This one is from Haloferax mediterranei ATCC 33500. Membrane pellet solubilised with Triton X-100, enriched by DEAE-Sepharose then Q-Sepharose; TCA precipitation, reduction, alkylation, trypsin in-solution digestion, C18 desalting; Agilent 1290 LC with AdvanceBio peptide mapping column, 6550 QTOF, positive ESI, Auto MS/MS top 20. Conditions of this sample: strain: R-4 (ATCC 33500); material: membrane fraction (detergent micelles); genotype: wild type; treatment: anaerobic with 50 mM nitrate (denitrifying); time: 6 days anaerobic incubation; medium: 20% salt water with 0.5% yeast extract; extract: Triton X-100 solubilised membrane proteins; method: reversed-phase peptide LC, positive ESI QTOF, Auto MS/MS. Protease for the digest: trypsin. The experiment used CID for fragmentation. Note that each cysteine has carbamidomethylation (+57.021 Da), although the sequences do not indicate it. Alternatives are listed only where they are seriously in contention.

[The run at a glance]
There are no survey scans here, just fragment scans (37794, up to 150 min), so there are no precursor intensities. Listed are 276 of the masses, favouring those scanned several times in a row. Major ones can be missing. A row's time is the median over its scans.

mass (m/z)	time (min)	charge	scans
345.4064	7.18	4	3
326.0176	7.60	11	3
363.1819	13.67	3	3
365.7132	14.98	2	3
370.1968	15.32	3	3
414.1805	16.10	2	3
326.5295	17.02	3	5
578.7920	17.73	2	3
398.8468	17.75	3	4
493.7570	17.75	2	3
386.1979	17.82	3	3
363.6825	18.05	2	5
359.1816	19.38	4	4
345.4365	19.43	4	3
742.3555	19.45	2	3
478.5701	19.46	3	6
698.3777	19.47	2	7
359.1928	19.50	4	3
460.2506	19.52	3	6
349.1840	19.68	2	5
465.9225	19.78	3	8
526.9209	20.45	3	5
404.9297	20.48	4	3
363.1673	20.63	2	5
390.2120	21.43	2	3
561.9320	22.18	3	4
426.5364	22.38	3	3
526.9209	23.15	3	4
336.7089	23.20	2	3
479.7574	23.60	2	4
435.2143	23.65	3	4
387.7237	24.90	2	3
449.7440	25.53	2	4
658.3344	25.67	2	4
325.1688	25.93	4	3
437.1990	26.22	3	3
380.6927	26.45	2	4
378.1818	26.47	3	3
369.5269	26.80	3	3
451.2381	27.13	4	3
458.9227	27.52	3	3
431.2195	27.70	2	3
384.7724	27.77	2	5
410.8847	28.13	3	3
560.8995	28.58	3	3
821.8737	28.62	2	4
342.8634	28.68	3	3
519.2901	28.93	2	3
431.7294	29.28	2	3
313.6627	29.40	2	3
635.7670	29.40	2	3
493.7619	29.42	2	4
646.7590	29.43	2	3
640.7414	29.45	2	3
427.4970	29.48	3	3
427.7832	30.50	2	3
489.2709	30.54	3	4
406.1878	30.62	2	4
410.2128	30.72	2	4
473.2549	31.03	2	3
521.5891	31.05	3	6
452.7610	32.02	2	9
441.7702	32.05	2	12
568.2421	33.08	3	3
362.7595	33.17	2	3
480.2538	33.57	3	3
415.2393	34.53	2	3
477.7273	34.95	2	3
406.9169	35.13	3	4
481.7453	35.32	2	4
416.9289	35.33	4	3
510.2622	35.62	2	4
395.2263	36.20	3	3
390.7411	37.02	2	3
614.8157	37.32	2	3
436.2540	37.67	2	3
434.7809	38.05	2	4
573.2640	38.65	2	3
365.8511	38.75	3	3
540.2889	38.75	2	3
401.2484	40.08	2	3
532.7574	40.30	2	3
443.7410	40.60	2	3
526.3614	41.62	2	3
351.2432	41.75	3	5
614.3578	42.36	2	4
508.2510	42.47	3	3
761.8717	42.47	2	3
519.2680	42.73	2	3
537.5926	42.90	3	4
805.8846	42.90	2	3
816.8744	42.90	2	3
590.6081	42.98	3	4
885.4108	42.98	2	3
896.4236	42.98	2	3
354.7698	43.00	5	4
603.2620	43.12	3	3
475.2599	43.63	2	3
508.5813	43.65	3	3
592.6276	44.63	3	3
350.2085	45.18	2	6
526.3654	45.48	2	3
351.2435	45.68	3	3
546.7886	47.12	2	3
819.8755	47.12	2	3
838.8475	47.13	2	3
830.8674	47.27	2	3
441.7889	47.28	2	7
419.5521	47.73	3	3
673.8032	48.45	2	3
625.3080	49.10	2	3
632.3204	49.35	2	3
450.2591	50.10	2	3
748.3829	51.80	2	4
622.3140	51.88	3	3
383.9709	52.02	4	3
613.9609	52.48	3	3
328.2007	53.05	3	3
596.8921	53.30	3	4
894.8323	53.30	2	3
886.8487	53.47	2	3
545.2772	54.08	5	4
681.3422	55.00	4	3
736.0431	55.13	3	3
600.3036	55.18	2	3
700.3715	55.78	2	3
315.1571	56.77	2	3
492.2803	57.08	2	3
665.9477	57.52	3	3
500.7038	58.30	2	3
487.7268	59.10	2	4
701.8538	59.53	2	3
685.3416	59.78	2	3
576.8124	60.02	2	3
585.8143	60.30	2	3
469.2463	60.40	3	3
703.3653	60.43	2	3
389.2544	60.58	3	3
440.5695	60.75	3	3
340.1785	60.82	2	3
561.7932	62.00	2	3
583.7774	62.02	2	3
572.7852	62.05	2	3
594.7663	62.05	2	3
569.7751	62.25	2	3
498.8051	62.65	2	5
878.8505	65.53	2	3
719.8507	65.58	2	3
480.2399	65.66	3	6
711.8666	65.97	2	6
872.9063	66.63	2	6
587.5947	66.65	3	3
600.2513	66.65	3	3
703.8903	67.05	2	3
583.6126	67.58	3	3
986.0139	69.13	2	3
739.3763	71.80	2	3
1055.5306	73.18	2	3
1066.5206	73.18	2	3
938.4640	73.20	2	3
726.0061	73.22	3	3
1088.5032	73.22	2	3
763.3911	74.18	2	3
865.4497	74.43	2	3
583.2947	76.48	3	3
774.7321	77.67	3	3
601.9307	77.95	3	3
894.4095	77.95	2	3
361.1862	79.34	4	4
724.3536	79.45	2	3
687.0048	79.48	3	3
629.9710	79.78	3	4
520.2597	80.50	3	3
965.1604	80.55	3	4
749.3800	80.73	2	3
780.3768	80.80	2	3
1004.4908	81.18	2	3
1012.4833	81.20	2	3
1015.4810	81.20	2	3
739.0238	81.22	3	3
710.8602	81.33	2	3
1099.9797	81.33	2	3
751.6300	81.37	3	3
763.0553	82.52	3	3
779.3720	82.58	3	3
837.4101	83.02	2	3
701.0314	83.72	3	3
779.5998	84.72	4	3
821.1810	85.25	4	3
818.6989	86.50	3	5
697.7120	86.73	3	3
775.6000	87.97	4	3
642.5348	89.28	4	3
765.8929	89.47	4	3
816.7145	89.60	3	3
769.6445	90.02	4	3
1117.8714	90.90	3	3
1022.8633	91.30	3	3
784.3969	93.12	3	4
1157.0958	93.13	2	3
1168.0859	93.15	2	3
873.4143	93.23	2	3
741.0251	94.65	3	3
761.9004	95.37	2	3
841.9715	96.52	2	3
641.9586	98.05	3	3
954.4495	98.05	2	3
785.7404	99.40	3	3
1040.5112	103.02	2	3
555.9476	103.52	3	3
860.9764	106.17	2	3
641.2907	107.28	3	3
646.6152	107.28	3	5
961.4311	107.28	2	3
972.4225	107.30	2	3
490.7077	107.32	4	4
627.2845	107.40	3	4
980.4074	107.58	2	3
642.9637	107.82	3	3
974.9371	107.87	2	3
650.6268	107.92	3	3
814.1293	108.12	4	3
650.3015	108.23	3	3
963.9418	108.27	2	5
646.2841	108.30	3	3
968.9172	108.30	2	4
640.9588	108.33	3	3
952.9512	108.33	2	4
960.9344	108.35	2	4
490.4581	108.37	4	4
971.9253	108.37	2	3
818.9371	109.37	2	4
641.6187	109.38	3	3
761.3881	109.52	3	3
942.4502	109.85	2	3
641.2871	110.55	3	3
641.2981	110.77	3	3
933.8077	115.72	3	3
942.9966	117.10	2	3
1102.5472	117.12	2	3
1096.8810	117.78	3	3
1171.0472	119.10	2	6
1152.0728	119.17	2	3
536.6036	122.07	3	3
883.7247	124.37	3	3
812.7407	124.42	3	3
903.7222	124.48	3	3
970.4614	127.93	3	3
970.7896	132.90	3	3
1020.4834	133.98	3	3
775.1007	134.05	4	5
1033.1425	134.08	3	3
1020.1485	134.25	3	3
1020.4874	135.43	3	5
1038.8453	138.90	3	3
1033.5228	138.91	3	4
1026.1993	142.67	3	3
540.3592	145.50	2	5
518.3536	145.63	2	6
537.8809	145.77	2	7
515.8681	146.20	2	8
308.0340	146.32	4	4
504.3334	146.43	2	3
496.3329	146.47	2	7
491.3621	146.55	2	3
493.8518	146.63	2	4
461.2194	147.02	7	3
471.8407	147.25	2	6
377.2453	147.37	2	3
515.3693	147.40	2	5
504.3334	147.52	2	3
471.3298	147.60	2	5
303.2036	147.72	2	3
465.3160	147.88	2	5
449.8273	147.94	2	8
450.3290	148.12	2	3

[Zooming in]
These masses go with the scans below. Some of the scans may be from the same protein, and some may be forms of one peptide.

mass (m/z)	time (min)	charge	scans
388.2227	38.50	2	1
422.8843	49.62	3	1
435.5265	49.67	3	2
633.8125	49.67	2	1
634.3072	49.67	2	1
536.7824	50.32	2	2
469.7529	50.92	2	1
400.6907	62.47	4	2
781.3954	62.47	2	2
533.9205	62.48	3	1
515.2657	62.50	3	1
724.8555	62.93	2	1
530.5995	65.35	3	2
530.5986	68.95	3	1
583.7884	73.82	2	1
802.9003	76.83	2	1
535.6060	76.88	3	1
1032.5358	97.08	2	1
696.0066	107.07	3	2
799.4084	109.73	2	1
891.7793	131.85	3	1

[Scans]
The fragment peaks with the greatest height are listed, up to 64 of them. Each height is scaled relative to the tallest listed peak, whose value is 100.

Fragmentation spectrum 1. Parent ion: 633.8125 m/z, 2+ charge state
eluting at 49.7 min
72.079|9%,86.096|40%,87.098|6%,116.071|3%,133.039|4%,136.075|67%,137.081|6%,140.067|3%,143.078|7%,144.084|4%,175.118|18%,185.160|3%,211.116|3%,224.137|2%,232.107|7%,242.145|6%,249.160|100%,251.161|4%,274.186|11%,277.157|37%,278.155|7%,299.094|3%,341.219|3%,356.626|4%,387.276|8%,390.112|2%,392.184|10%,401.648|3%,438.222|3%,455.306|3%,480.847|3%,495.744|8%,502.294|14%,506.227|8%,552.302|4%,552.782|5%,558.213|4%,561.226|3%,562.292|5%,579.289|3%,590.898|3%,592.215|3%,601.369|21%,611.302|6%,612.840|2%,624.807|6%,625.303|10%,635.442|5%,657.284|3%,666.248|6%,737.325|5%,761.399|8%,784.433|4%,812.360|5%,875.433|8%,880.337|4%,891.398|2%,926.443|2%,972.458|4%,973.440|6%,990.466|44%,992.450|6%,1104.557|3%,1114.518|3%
Suggested sequence: YIDNCVDIVR (confidence 0.99)
Identified fragments:
- immonium V, 72.079
- immonium L/I, 86.096
- immonium L/I iso1, 87.098
- immonium Y, 136.075
- y1, 175.118
- a2, 249.160
- y2, 274.186
- b2, 277.157
- y3, 387.276
- b3, 392.184
- y7²⁺, 438.222
- y8²⁺, 495.744
- y4, 502.294
- b4, 506.227
- y5, 601.369
- precursor-H2O²⁺, 624.807
- precursor-NH3²⁺, 625.303
- b5, 666.248
- y6, 761.399
- y7, 875.433
- b7, 880.337
- y8-H2O, 972.458
- y8-NH3, 973.440
- y8, 990.466

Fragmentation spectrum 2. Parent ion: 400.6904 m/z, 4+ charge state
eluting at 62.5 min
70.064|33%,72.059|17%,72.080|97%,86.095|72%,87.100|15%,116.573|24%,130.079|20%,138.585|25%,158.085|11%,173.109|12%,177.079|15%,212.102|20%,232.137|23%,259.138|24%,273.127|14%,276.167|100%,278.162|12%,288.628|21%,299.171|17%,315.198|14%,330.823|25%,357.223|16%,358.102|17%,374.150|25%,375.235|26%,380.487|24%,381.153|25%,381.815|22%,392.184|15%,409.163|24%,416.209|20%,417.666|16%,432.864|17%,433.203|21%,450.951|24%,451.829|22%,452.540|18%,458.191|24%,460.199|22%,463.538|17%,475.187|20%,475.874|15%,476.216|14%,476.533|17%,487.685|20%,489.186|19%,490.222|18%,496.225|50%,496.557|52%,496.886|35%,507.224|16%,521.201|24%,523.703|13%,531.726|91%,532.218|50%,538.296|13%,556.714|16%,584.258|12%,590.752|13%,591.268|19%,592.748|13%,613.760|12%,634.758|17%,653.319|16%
Suggested sequence: LDTHLTLDDYVTR with a calcium ion in place of two protons (+37.947 Da) (unlocalised) (confidence 0.90)
Identified fragments:
- immonium V, 72.080
- immonium L/I, 86.095
- y2²⁺, 138.585
- y2-NH3, 259.138
- y2, 276.167
- y3-H2O, 357.223
- y3, 375.235
- y7²⁺, 460.199
- y12³⁺, 496.225
- y12³⁺ iso1, 496.557
- b9²⁺, 531.726
- y4, 538.296
- y5, 653.319

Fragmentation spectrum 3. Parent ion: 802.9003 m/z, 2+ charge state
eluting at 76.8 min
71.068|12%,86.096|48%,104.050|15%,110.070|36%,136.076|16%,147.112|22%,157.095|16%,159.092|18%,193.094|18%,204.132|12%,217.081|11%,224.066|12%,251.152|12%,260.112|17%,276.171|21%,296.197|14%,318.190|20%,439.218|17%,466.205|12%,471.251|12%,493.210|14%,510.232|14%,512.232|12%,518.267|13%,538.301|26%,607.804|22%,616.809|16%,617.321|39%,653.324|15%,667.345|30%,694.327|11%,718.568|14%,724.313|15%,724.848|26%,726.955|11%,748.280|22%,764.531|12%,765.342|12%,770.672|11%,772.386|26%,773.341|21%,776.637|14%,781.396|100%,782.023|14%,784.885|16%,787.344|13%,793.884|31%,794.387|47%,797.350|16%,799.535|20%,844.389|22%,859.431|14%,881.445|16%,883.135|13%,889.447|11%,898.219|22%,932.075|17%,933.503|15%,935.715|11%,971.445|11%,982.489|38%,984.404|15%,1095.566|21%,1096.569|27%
Relative to scan 2, this peptide measures about 5.05 Da heavier. Shared peaks include scan 2's y2, y4 and y5.
Suggested sequence: [Carbamyl]-LDTHLTLDDYVTR (confidence 0.80)
Identified fragments:
- immonium L/I, 86.096
- immonium H, 110.070
- immonium Y, 136.076
- b1, 157.095
- y2, 276.171
- b4, 510.232
- y4, 538.301
- y10-H2O²⁺, 607.804
- y10²⁺, 616.809
- y5, 653.324
- y11²⁺, 667.345
- y12²⁺, 724.848
- precursor-H2O²⁺, 793.884
- precursor-NH3²⁺, 794.387
- y7, 881.445
- y8, 982.489
- y9, 1095.566
- y9 iso1, 1096.569

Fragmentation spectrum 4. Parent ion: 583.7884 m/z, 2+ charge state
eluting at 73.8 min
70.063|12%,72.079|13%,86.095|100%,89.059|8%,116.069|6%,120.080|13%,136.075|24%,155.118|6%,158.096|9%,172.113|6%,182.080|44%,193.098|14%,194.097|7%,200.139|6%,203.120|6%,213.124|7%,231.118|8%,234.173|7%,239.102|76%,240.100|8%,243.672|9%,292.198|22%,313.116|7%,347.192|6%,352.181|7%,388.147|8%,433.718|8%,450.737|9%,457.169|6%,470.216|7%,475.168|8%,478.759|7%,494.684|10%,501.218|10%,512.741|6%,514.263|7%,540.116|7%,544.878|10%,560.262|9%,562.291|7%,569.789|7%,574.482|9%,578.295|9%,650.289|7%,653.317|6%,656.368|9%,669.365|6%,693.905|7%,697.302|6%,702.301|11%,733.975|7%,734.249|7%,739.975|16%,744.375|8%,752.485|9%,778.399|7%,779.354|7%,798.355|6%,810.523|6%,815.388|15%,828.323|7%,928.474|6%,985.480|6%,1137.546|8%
Suggested sequence: SGQDSINLLGY (confidence 0.99)
Identified fragments:
- immonium L/I, 86.095
- immonium Y, 136.075
- y1, 182.080
- y2, 239.102
- y3, 352.181
- b4, 388.147
- b5-H2O, 457.169
- y5-NH3, 562.291
- b7, 702.301
- b8-NH3, 798.355
- b8, 815.388
- b9, 928.474
- b10, 985.480

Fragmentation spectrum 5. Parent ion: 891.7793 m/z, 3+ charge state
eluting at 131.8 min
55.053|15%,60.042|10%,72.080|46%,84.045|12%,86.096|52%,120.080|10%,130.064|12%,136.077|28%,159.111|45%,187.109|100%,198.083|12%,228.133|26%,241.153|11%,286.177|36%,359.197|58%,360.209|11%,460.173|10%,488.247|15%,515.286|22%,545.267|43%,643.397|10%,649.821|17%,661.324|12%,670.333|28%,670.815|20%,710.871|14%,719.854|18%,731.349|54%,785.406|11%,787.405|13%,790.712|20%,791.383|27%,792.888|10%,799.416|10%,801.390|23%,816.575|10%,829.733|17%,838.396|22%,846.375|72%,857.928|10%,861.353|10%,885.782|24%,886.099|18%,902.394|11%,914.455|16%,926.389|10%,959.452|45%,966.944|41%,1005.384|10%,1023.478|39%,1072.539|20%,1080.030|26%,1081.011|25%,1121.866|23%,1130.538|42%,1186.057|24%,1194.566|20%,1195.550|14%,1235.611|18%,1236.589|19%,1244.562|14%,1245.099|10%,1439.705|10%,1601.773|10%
Suggested sequence: SVVQTLLEQGFDVYLIDWGEPSR and a sodium ion in place of a proton (+21.982 Da), position not fixed by the fragments (confidence 0.90)
Identified fragments:
- immonium V, 72.080
- immonium E-H2O, 84.045
- immonium L/I, 86.096
- immonium F, 120.080
- immonium Y, 136.077
- a2, 159.111
- b2, 187.109
- internal VQ, 228.133
- b3, 286.177
- y3, 359.197
- y4, 488.247
- b5, 515.286
- y5, 545.267
- y6, 731.349
- y14²⁺, 838.396
- y7, 846.375
- precursor-H2O³⁺, 885.782
- precursor-NH3³⁺, 886.099
- y8, 959.452
- y16²⁺, 966.944
- y17²⁺, 1023.478
- y9, 1072.539
- y18²⁺, 1080.030
- y19²⁺, 1130.538
- y20-NH3²⁺, 1186.057
- y20²⁺, 1194.566
- y10, 1235.611
- b14, 1601.773

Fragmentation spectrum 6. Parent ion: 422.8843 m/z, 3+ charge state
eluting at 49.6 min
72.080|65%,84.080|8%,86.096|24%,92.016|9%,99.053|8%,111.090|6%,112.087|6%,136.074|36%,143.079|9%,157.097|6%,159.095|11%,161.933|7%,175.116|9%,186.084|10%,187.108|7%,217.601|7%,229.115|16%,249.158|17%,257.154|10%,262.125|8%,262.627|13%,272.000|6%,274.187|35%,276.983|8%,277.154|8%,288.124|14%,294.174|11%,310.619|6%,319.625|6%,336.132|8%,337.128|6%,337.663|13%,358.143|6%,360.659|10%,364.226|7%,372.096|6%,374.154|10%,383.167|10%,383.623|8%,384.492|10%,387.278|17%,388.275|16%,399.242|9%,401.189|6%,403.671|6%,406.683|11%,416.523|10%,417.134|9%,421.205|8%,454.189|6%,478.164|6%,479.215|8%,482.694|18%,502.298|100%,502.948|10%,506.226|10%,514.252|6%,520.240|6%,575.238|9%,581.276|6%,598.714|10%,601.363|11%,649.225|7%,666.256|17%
The same neutral mass as scan 1, in a different charge state and at about the same time. Recurring here: scan 1's b2, b4, b5, y1, y2, y3, y4 and y5.
Suggested sequence: YIDNCVDIVR (confidence 0.90)
Identified fragments:
- immonium V, 72.080
- immonium L/I, 86.096
- immonium R-NH3, 112.087
- immonium Y, 136.074
- y1, 175.116
- a2, 249.158
- y2, 274.187
- b2, 277.154
- y3, 387.278
- y4, 502.298
- b4, 506.226
- y5, 601.363
- b5-NH3, 649.225
- b5, 666.256

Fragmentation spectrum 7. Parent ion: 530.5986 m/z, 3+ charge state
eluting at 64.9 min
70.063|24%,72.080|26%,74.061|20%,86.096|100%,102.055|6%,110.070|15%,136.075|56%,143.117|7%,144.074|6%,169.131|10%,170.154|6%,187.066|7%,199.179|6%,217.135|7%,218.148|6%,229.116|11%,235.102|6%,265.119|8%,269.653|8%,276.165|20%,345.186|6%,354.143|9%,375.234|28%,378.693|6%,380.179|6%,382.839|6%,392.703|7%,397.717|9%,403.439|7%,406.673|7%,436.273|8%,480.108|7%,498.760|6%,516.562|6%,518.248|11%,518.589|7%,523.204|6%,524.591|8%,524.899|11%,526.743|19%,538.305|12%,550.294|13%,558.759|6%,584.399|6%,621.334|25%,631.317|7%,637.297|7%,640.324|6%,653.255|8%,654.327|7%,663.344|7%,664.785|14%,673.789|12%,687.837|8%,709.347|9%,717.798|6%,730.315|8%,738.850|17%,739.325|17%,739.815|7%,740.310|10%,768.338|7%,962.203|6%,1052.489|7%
Suggested sequence: LDTHLT[Formyl]LDDYVTR (confidence 0.45); else LDT[Formyl]HLTLDDYVTR (confidence 0.40)
Same sequence; the site is what is uncertain.
Identified fragments, taking the likeliest candidate:
- immonium V, 72.080
- immonium T, 74.061
- immonium L/I, 86.096
- immonium H, 110.070
- immonium Y, 136.075
- b2, 229.116
- y4²⁺, 269.653
- y2, 276.165
- y3, 375.234
- precursor-H2O³⁺, 524.591
- b9²⁺, 526.743
- y4, 538.305
- b6, 709.347
- y12²⁺, 738.850
- y6, 768.338
- b9, 1052.489

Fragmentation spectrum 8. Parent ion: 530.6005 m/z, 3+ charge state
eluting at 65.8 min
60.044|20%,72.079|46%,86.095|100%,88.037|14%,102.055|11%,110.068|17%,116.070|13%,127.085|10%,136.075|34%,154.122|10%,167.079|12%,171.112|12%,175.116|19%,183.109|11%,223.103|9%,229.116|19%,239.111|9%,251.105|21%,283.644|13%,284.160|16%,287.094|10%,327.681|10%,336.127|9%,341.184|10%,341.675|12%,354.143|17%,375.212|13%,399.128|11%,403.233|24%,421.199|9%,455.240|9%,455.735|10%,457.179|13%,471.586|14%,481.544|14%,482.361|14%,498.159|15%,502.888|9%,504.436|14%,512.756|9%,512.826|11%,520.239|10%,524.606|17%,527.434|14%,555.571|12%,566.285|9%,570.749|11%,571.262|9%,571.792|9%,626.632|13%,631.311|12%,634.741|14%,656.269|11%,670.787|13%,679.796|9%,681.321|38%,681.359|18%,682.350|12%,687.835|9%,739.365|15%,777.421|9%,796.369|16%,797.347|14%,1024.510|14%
Suggested sequence: LDTHLTLDDYVT[Formyl]R (confidence 0.85)
Identified fragments:
- immonium V, 72.079
- immonium L/I, 86.095
- immonium Y, 136.075
- y1, 175.116
- b2, 229.116
- b6²⁺, 341.184
- internal DTH, 354.143
- y3, 403.233
- b8²⁺, 455.240
- b9²⁺, 512.756
- y4, 566.285
- y5, 681.321
- b6, 681.359
- b9, 1024.510

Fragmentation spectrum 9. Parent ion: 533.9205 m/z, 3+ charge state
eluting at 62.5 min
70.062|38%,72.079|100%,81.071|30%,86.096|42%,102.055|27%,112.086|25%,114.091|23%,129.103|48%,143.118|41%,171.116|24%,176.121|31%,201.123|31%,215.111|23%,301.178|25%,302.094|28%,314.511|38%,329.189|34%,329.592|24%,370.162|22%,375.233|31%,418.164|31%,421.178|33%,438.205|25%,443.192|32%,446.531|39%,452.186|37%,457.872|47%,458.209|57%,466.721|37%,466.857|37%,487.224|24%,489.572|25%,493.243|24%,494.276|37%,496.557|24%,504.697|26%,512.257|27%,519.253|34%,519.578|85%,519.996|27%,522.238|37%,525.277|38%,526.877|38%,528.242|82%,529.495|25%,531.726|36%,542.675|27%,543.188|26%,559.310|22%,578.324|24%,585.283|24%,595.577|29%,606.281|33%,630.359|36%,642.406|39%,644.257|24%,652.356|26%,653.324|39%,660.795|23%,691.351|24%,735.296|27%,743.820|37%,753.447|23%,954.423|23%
Suggested sequence: not identified

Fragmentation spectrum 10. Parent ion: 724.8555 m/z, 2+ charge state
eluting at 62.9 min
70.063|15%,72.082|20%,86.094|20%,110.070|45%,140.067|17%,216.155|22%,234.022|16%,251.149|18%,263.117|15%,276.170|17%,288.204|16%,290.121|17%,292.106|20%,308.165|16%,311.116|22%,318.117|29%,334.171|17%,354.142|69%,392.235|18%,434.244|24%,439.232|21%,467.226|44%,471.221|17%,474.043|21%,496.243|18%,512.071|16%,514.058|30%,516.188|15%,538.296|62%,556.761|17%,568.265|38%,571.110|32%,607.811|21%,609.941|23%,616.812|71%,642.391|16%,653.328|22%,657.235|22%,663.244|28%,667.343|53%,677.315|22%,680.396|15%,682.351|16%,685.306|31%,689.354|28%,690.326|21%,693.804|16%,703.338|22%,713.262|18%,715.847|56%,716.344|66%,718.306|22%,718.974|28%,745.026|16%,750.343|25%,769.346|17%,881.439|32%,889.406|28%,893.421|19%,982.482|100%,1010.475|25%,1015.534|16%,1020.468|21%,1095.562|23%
Relative to scan 2, the neutral mass is about 151.04 Da lighter. Recurring here: scan 2's y2, y4 and y5.
Suggested sequence: DTHLTLDDYVTR (confidence 0.99)
Identified fragments:
- immonium V, 72.082
- immonium L/I, 86.094
- immonium H, 110.070
- internal HL, 251.149
- y2, 276.170
- b3, 354.142
- a4, 439.232
- b4, 467.226
- y4, 538.296
- b5, 568.265
- y10-H2O²⁺, 607.811
- y10²⁺, 616.812
- y5, 653.328
- y11²⁺, 667.343
- precursor-H2O²⁺, 715.847
- precursor-NH3²⁺, 716.344
- y6-H2O, 750.343
- y7, 881.439
- y8, 982.482
- y9, 1095.562

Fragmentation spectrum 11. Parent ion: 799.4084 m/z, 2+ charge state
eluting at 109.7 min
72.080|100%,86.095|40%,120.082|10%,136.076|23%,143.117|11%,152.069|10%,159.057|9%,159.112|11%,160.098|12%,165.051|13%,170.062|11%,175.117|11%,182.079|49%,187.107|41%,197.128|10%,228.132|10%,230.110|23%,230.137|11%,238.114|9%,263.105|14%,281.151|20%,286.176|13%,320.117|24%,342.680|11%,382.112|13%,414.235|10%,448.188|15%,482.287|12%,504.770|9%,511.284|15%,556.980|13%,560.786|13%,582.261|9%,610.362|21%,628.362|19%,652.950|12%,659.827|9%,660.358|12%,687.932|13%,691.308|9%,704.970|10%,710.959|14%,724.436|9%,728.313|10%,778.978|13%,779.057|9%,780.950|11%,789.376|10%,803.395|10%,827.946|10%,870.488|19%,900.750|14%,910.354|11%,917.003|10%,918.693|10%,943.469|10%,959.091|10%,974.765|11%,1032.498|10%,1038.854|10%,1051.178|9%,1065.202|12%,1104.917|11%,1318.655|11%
Suggested sequence: SVVQTLLEQGFDVY (confidence 0.99)
Identified fragments:
- immonium V, 72.080
- immonium L/I, 86.095
- immonium F, 120.082
- immonium Y, 136.076
- a2, 159.112
- y1, 182.079
- b2, 187.107
- internal VQ, 228.132
- y2, 281.151
- b3, 286.176
- b4, 414.235
- y5-H2O, 582.261
- b6-H2O, 610.362
- b6, 628.362
- b7-NH3, 724.436
- y6, 728.313
- b8, 870.488

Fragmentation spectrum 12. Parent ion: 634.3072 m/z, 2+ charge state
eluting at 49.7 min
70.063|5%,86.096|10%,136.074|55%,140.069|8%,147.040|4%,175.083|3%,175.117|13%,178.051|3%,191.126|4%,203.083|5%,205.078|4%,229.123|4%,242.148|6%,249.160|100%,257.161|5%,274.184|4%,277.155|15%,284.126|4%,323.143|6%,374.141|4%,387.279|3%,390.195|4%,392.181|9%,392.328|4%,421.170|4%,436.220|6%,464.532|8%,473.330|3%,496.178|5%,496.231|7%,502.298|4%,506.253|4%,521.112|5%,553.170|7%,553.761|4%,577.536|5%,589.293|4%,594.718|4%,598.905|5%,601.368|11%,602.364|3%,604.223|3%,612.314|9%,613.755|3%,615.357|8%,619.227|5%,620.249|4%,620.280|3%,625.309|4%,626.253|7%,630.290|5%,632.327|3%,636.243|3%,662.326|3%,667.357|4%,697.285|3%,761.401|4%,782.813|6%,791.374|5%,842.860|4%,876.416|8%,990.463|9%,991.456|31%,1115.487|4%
Relative to scan 6, the neutral mass is about 0.97 Da heavier. The peaks in common include that scan's b2, y1, y2, y3, y4 and y5.
Suggested sequence: YIDN[Deamidated]CVDIVR (confidence 0.99)
Identified fragments:
- immonium L/I, 86.096
- immonium Y, 136.074
- y1, 175.117
- a2, 249.160
- y2-NH3, 257.161
- y2, 274.184
- b2, 277.155
- y3, 387.279
- b3, 392.181
- y8²⁺, 496.231
- y4, 502.298
- y5, 601.368
- precursor-H2O²⁺, 625.309
- y6, 761.401
- y7, 876.416
- y8, 991.456

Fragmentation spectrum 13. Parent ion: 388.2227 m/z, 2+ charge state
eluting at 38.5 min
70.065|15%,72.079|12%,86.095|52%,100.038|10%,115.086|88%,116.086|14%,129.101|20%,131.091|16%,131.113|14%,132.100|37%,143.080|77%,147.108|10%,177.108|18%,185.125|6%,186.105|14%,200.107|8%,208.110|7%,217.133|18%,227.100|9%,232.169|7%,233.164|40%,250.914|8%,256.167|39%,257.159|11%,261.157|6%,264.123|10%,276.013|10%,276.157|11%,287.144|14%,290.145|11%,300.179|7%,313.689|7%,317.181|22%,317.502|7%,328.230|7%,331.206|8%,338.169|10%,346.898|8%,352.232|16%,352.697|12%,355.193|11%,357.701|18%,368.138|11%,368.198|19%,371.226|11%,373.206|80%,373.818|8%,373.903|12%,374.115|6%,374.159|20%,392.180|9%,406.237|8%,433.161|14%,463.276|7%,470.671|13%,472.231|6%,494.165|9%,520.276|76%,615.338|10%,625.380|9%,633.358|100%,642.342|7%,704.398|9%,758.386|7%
Suggested sequence: AALFPEK (confidence 0.95)
Identified fragments:
- immonium P, 70.065
- immonium L/I, 86.095
- a2, 115.086
- y1-H2O, 129.101
- b2, 143.080
- internal PE, 227.100
- internal LF-CO, 233.164
- b3, 256.167
- internal LF, 261.157
- y2, 276.157
- y5²⁺, 317.181
- y6²⁺, 352.697
- y3-H2O, 355.193
- y3, 373.206
- y4, 520.276
- y5-H2O, 615.338
- y5, 633.358
- y6, 704.398

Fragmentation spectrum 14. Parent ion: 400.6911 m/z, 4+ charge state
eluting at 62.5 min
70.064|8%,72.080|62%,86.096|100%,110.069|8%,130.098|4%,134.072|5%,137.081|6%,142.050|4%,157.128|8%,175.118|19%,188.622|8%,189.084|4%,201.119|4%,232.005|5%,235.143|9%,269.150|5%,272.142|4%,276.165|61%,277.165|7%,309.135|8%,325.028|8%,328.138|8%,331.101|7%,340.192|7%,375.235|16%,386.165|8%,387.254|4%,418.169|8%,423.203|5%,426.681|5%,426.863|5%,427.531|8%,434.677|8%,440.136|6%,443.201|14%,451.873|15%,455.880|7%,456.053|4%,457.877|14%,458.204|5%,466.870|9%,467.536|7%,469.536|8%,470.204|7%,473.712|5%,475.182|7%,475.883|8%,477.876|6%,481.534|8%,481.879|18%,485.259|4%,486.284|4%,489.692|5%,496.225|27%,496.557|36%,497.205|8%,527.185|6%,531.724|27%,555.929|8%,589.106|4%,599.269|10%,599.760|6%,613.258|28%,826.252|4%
Suggested sequence: LDTHLTLDDYVTR with a potassium ion in place of a proton (+37.956 Da) (unlocalised) (confidence 0.40)
Identified fragments:
- immonium V, 72.080
- immonium L/I, 86.096
- immonium H, 110.069
- y1, 175.118
- y2, 276.165
- y3, 375.235
- y12³⁺, 496.225
- y12³⁺ iso1, 496.557
- b9²⁺, 531.724
- b10²⁺, 613.258

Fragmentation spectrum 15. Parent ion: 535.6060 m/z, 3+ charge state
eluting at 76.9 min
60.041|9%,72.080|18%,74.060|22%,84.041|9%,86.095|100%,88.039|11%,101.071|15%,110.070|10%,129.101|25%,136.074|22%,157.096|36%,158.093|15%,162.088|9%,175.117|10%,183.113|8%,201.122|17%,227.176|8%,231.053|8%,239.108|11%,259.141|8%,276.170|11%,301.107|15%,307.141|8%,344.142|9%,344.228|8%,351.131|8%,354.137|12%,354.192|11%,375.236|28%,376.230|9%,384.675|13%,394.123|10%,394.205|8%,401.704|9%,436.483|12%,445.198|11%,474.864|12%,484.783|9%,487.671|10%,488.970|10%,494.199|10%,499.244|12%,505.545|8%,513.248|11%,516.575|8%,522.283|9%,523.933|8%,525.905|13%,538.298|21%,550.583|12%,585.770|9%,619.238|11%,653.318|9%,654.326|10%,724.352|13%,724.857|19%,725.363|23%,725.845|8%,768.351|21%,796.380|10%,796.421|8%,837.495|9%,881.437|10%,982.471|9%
Compared with scan 2, this peptide measures about 5.06 Da heavier. Shared peaks include that scan's y2, y3, y4 and y5.
Suggested sequence: [Carbamyl]-LDTHLTLDDYVTR (confidence 0.90)
Identified fragments:
- immonium V, 72.080
- immonium T, 74.060
- immonium L/I, 86.095
- immonium D, 88.039
- immonium H, 110.070
- a1, 129.101
- immonium Y, 136.074
- b1, 157.096
- y1-NH3, 158.093
- y1, 175.117
- internal VT-H2O, 183.113
- internal VT, 201.122
- y2-NH3, 259.141
- y2, 276.170
- internal LDD, 344.142
- internal DTH, 354.137
- y3, 375.236
- y6²⁺, 384.675
- internal DDY, 394.123
- y4, 538.298
- y5, 653.318
- b6, 724.352
- y12²⁺, 724.857
- y12²⁺ iso1, 725.363
- y6, 768.351
- y7, 881.437
- y8, 982.471

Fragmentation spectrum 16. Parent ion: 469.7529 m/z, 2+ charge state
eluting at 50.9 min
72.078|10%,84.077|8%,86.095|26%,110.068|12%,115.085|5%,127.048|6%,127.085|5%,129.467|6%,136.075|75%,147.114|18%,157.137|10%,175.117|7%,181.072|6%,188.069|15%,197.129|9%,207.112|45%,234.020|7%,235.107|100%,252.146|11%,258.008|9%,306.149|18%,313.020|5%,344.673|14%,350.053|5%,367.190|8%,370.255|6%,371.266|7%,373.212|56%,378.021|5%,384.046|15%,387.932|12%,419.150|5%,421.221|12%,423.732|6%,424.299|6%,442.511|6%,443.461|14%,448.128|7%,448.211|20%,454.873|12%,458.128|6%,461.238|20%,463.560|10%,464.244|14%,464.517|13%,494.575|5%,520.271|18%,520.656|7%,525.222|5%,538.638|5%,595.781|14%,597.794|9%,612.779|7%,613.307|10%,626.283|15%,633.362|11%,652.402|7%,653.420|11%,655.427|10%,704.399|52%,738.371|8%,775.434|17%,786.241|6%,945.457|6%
Compared with scan 13, this peptide measures about 163.06 Da heavier. The peaks in common include scan 13's y3, y4, y5 and y6. Shifted by that mass: scan 13's b2 to 306.149 (b3 here).
Suggested sequence: YAALFPEK (confidence 0.99)
Identified fragments:
- immonium L/I, 86.095
- immonium Y, 136.075
- y1, 147.114
- a2, 207.112
- b2, 235.107
- b3, 306.149
- y3, 373.212
- precursor-NH3²⁺, 461.238
- y4, 520.271
- y5, 633.362
- y6, 704.399
- y7, 775.434

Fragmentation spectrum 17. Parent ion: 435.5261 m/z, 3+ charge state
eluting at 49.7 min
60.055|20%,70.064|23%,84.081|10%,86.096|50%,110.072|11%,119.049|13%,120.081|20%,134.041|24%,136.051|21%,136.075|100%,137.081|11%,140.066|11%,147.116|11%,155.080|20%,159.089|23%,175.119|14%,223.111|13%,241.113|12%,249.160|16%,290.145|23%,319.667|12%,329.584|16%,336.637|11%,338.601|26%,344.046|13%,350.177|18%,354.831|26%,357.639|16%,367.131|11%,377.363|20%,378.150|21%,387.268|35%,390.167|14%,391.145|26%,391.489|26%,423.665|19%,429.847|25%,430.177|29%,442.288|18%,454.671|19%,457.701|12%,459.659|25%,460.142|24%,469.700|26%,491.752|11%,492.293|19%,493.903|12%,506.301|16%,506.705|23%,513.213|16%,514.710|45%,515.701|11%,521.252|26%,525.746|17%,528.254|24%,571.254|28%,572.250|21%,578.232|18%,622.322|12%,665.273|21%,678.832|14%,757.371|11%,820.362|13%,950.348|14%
Suggested sequence: YIDNCVDIVR, carrying a calcium ion in place of two protons (+37.947 Da) at an undetermined site (confidence 0.30)
Identified fragments:
- immonium L/I, 86.096
- immonium Y, 136.075
- y1, 175.119
- a2, 249.160
- y3, 387.268
- precursor-NH3³⁺, 429.847
- y8²⁺, 514.710
- y9²⁺, 571.254

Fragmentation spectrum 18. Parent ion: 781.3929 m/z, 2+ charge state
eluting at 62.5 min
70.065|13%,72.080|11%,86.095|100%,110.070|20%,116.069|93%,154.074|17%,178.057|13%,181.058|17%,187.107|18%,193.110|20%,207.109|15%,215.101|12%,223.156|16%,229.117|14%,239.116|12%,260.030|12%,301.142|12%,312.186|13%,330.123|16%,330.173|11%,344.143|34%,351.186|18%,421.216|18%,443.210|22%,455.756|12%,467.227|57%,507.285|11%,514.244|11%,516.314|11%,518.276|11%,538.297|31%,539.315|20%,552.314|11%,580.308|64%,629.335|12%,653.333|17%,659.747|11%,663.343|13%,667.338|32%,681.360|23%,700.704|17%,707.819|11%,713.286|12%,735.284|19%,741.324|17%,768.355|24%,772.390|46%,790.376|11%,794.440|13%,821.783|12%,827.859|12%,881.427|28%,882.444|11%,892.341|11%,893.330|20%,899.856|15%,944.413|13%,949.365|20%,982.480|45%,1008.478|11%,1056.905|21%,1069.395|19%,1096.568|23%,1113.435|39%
Compared with scan 15, the neutral mass is about 43.02 Da lighter. The peaks in common include that scan's y4, y5, y6, y7 and y8.
Suggested sequence: LDTHLTLDDYVTR (confidence 0.99)
Identified fragments:
- immonium V, 72.080
- immonium L/I, 86.095
- immonium H, 110.070
- b2, 229.117
- internal LDD, 344.143
- b4, 467.227
- y4, 538.297
- a5, 552.314
- b5, 580.308
- y5, 653.333
- b6-H2O, 663.343
- y11²⁺, 667.338
- b6, 681.360
- y6, 768.355
- precursor-H2O²⁺, 772.390
- b7, 794.440
- y7, 881.427
- y8, 982.480

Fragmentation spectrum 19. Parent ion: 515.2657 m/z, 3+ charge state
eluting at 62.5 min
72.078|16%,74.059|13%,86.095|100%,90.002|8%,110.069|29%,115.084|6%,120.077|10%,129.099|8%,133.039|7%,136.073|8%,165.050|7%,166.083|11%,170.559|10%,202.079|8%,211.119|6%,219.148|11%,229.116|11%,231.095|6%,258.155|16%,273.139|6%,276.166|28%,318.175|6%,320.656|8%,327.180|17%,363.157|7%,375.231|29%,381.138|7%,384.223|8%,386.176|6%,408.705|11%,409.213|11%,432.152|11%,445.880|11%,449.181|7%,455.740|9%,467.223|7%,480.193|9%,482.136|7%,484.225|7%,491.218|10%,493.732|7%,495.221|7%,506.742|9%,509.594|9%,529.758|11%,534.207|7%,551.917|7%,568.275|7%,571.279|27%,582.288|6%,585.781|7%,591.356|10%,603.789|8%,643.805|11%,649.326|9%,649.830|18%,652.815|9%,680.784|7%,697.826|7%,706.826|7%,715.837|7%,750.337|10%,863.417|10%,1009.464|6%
Suggested sequence: LDTHLTLD[Dehydrated]DYVTR (confidence 0.45); else LDTHLTLDD[Dehydrated]YVTR (confidence 0.40)
Same sequence; the site is what is uncertain.
Identified fragments, taking the likeliest candidate:
- immonium V, 72.078
- immonium T, 74.059
- immonium L/I, 86.095
- immonium H, 110.069
- immonium Y, 136.073
- b2, 229.116
- y2-H2O, 258.155
- y2, 276.166
- y3, 375.231
- b4, 467.223
- precursor-NH3³⁺, 509.594
- y11-H2O²⁺, 649.326
- y11-NH3²⁺, 649.830
- y12-H2O²⁺, 706.826
- y12²⁺, 715.837
- y6, 750.337
- y7, 863.417

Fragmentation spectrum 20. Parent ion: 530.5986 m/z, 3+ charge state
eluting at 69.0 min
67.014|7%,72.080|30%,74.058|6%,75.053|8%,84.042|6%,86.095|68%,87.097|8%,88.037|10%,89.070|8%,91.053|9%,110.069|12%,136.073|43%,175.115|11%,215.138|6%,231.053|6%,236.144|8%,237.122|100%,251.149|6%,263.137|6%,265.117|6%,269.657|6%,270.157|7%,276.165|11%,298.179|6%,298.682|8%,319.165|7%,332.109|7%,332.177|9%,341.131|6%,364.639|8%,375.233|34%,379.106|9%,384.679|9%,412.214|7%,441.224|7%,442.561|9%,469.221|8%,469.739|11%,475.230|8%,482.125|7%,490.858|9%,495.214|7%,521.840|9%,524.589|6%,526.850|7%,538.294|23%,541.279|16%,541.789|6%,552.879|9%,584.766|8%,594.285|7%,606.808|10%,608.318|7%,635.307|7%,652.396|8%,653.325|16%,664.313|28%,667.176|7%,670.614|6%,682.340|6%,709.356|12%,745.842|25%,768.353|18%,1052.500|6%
Compared with scan 18, this peptide measures about 28.00 Da heavier. Shared peaks include that scan's y4, y5 and y6. Shifted by that mass: scan 18's b6 to 709.356.
Suggested sequence: [Formyl]-LDTHLTLDDYVTR (confidence 0.75); else LDT[Formyl]HLTLDDYVTR (confidence 0.10)
Same sequence; the site is what is uncertain.
Identified fragments, taking the likeliest candidate:
- immonium V, 72.080
- immonium L/I, 86.095
- immonium L/I iso1, 87.097
- immonium H, 110.069
- immonium Y, 136.073
- y4²⁺, 269.657
- y2, 276.165
- y3, 375.233
- y6²⁺, 384.679
- y7²⁺, 441.224
- b4, 495.214
- precursor-H2O³⁺, 524.589
- y4, 538.294
- y5-H2O, 635.307
- y5, 653.325
- b6, 709.356
- y6, 768.353
- b9, 1052.500

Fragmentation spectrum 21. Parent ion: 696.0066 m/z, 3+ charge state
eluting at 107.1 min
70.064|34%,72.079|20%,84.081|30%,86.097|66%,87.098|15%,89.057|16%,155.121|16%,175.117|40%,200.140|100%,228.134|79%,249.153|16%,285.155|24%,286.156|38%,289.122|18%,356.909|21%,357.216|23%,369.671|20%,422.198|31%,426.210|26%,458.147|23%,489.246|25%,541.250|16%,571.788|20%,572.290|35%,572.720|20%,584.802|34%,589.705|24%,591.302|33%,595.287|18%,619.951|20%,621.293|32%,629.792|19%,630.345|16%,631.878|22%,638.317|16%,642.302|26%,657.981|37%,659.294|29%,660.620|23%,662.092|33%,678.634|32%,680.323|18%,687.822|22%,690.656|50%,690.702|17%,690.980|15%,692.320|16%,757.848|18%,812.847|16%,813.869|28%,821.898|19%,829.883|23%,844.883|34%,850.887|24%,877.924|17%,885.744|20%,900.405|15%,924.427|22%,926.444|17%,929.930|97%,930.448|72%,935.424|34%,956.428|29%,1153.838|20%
Suggested sequence: unknown

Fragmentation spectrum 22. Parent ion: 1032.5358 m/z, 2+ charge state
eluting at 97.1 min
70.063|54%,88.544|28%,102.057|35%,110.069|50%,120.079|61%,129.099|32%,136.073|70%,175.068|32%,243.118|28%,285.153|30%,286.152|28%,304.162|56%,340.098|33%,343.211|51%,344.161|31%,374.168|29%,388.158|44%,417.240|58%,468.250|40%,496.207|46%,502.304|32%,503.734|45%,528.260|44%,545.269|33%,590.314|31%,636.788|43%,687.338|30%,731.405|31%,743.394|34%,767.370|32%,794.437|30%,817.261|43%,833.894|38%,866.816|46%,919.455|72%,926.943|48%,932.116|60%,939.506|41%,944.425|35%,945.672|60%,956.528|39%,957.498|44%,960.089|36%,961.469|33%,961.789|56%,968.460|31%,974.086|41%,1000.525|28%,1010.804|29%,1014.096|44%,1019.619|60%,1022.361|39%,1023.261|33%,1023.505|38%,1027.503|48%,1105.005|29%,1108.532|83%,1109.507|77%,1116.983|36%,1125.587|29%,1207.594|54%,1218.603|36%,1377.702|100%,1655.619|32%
Suggested sequence: NLGLM[Oxidation]AAGLVFDDTGGVLER (confidence 0.99)
Identified fragments:
- immonium F, 120.079
- b3, 285.153
- y2-H2O, 286.152
- y2, 304.162
- y3, 417.240
- b5, 545.269
- b7, 687.338
- y7, 731.405
- y16²⁺, 833.894
- b10-NH3, 939.506
- y9-NH3, 944.425
- b10, 956.528
- y9, 961.469
- precursor-CH4SO²⁺, 1000.525
- precursor-H2O²⁺, 1023.505
- y10, 1108.532
- y11, 1207.594
- b12, 1218.603
- y13, 1377.702

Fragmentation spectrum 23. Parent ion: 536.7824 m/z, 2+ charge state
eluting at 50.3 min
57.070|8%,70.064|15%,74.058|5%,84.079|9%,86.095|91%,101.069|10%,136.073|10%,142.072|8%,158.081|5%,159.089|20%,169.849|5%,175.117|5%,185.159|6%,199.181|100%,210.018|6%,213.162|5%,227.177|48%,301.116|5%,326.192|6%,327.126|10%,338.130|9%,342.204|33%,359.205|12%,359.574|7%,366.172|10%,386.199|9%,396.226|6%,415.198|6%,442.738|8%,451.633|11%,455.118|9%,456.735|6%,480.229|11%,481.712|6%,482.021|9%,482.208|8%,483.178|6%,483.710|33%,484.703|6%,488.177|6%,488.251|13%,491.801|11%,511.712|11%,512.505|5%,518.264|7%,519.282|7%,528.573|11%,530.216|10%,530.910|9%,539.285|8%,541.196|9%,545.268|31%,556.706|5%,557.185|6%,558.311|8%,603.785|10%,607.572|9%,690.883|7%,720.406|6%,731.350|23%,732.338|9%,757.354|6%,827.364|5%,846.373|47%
Relative to scan 5, the neutral mass is about 1600.77 Da lighter. Recurring here: scan 5's y3, y4, y5, y6 and y7.
Suggested sequence: LIDWGEPSR (confidence 0.90)
Identified fragments:
- immonium P, 70.064
- immonium L/I, 86.095
- immonium W, 159.089
- y1, 175.117
- a2, 199.181
- b2, 227.177
- b3, 342.204
- y3, 359.205
- y6²⁺, 366.172
- internal IDW, 415.198
- y8²⁺, 480.229
- internal DWGE, 488.177
- y4, 488.251
- y5, 545.268
- y6, 731.350
- y7, 846.373

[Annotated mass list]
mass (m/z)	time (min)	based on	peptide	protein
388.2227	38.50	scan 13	AALFPEK	phaC
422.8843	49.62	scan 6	YIDNCVDIVR	phaC
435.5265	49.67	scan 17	YIDNCVDIVR plus a calcium ion in place of two protons (+37.947 Da), site not determined (only a guess)	phaC, if the peptide is right
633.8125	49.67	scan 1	YIDNCVDIVR	phaC
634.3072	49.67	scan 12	YIDN[Deamidated]CVDIVR	phaC
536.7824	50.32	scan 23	LIDWGEPSR	phaC
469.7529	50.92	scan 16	YAALFPEK	phaC
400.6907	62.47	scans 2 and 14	LDTHLTLDDYVTR plus a calcium ion in place of two protons (+37.947 Da), site not determined	phaC
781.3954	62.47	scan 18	LDTHLTLDDYVTR	phaC
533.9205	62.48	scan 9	unassigned	-
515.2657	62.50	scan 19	LDTHLTLD[Dehydrated]DYVTR (site uncertain)	phaC
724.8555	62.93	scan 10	DTHLTLDDYVTR	phaC
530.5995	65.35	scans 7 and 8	LDTHLTLDDYVT[Formyl]R	phaC
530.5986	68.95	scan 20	[Formyl]-LDTHLTLDDYVTR (site uncertain)	phaC
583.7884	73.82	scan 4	SGQDSINLLGY	phaC
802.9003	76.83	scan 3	[Carbamyl]-LDTHLTLDDYVTR (uncertain)	phaC, if the peptide is right
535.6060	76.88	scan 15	[Carbamyl]-LDTHLTLDDYVTR	phaC
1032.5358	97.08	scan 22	NLGLM[Oxidation]AAGLVFDDTGGVLER	phaC
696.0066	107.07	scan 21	unassigned	-
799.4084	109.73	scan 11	SVVQTLLEQGFDVY	phaC
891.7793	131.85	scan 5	SVVQTLLEQGFDVYLIDWGEPSR + a sodium ion in place of a proton (+21.982 Da) (site open)	phaC

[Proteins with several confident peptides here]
- Scans 1, 2, 4, 5, 6, 7, 8, 10, 11, 12, 13, 15, 16, 18, 19, 20, 22 and 23: 10 peptides of Poly(3-hydroxyalkanoate) polymerase subunit PhaC (phaC, I3R9Z4). These scans cover residues 91-136, 139-149, 159-166 and 169-188 of its 492 residues. Scans 3, 14 and 17 may belong here too.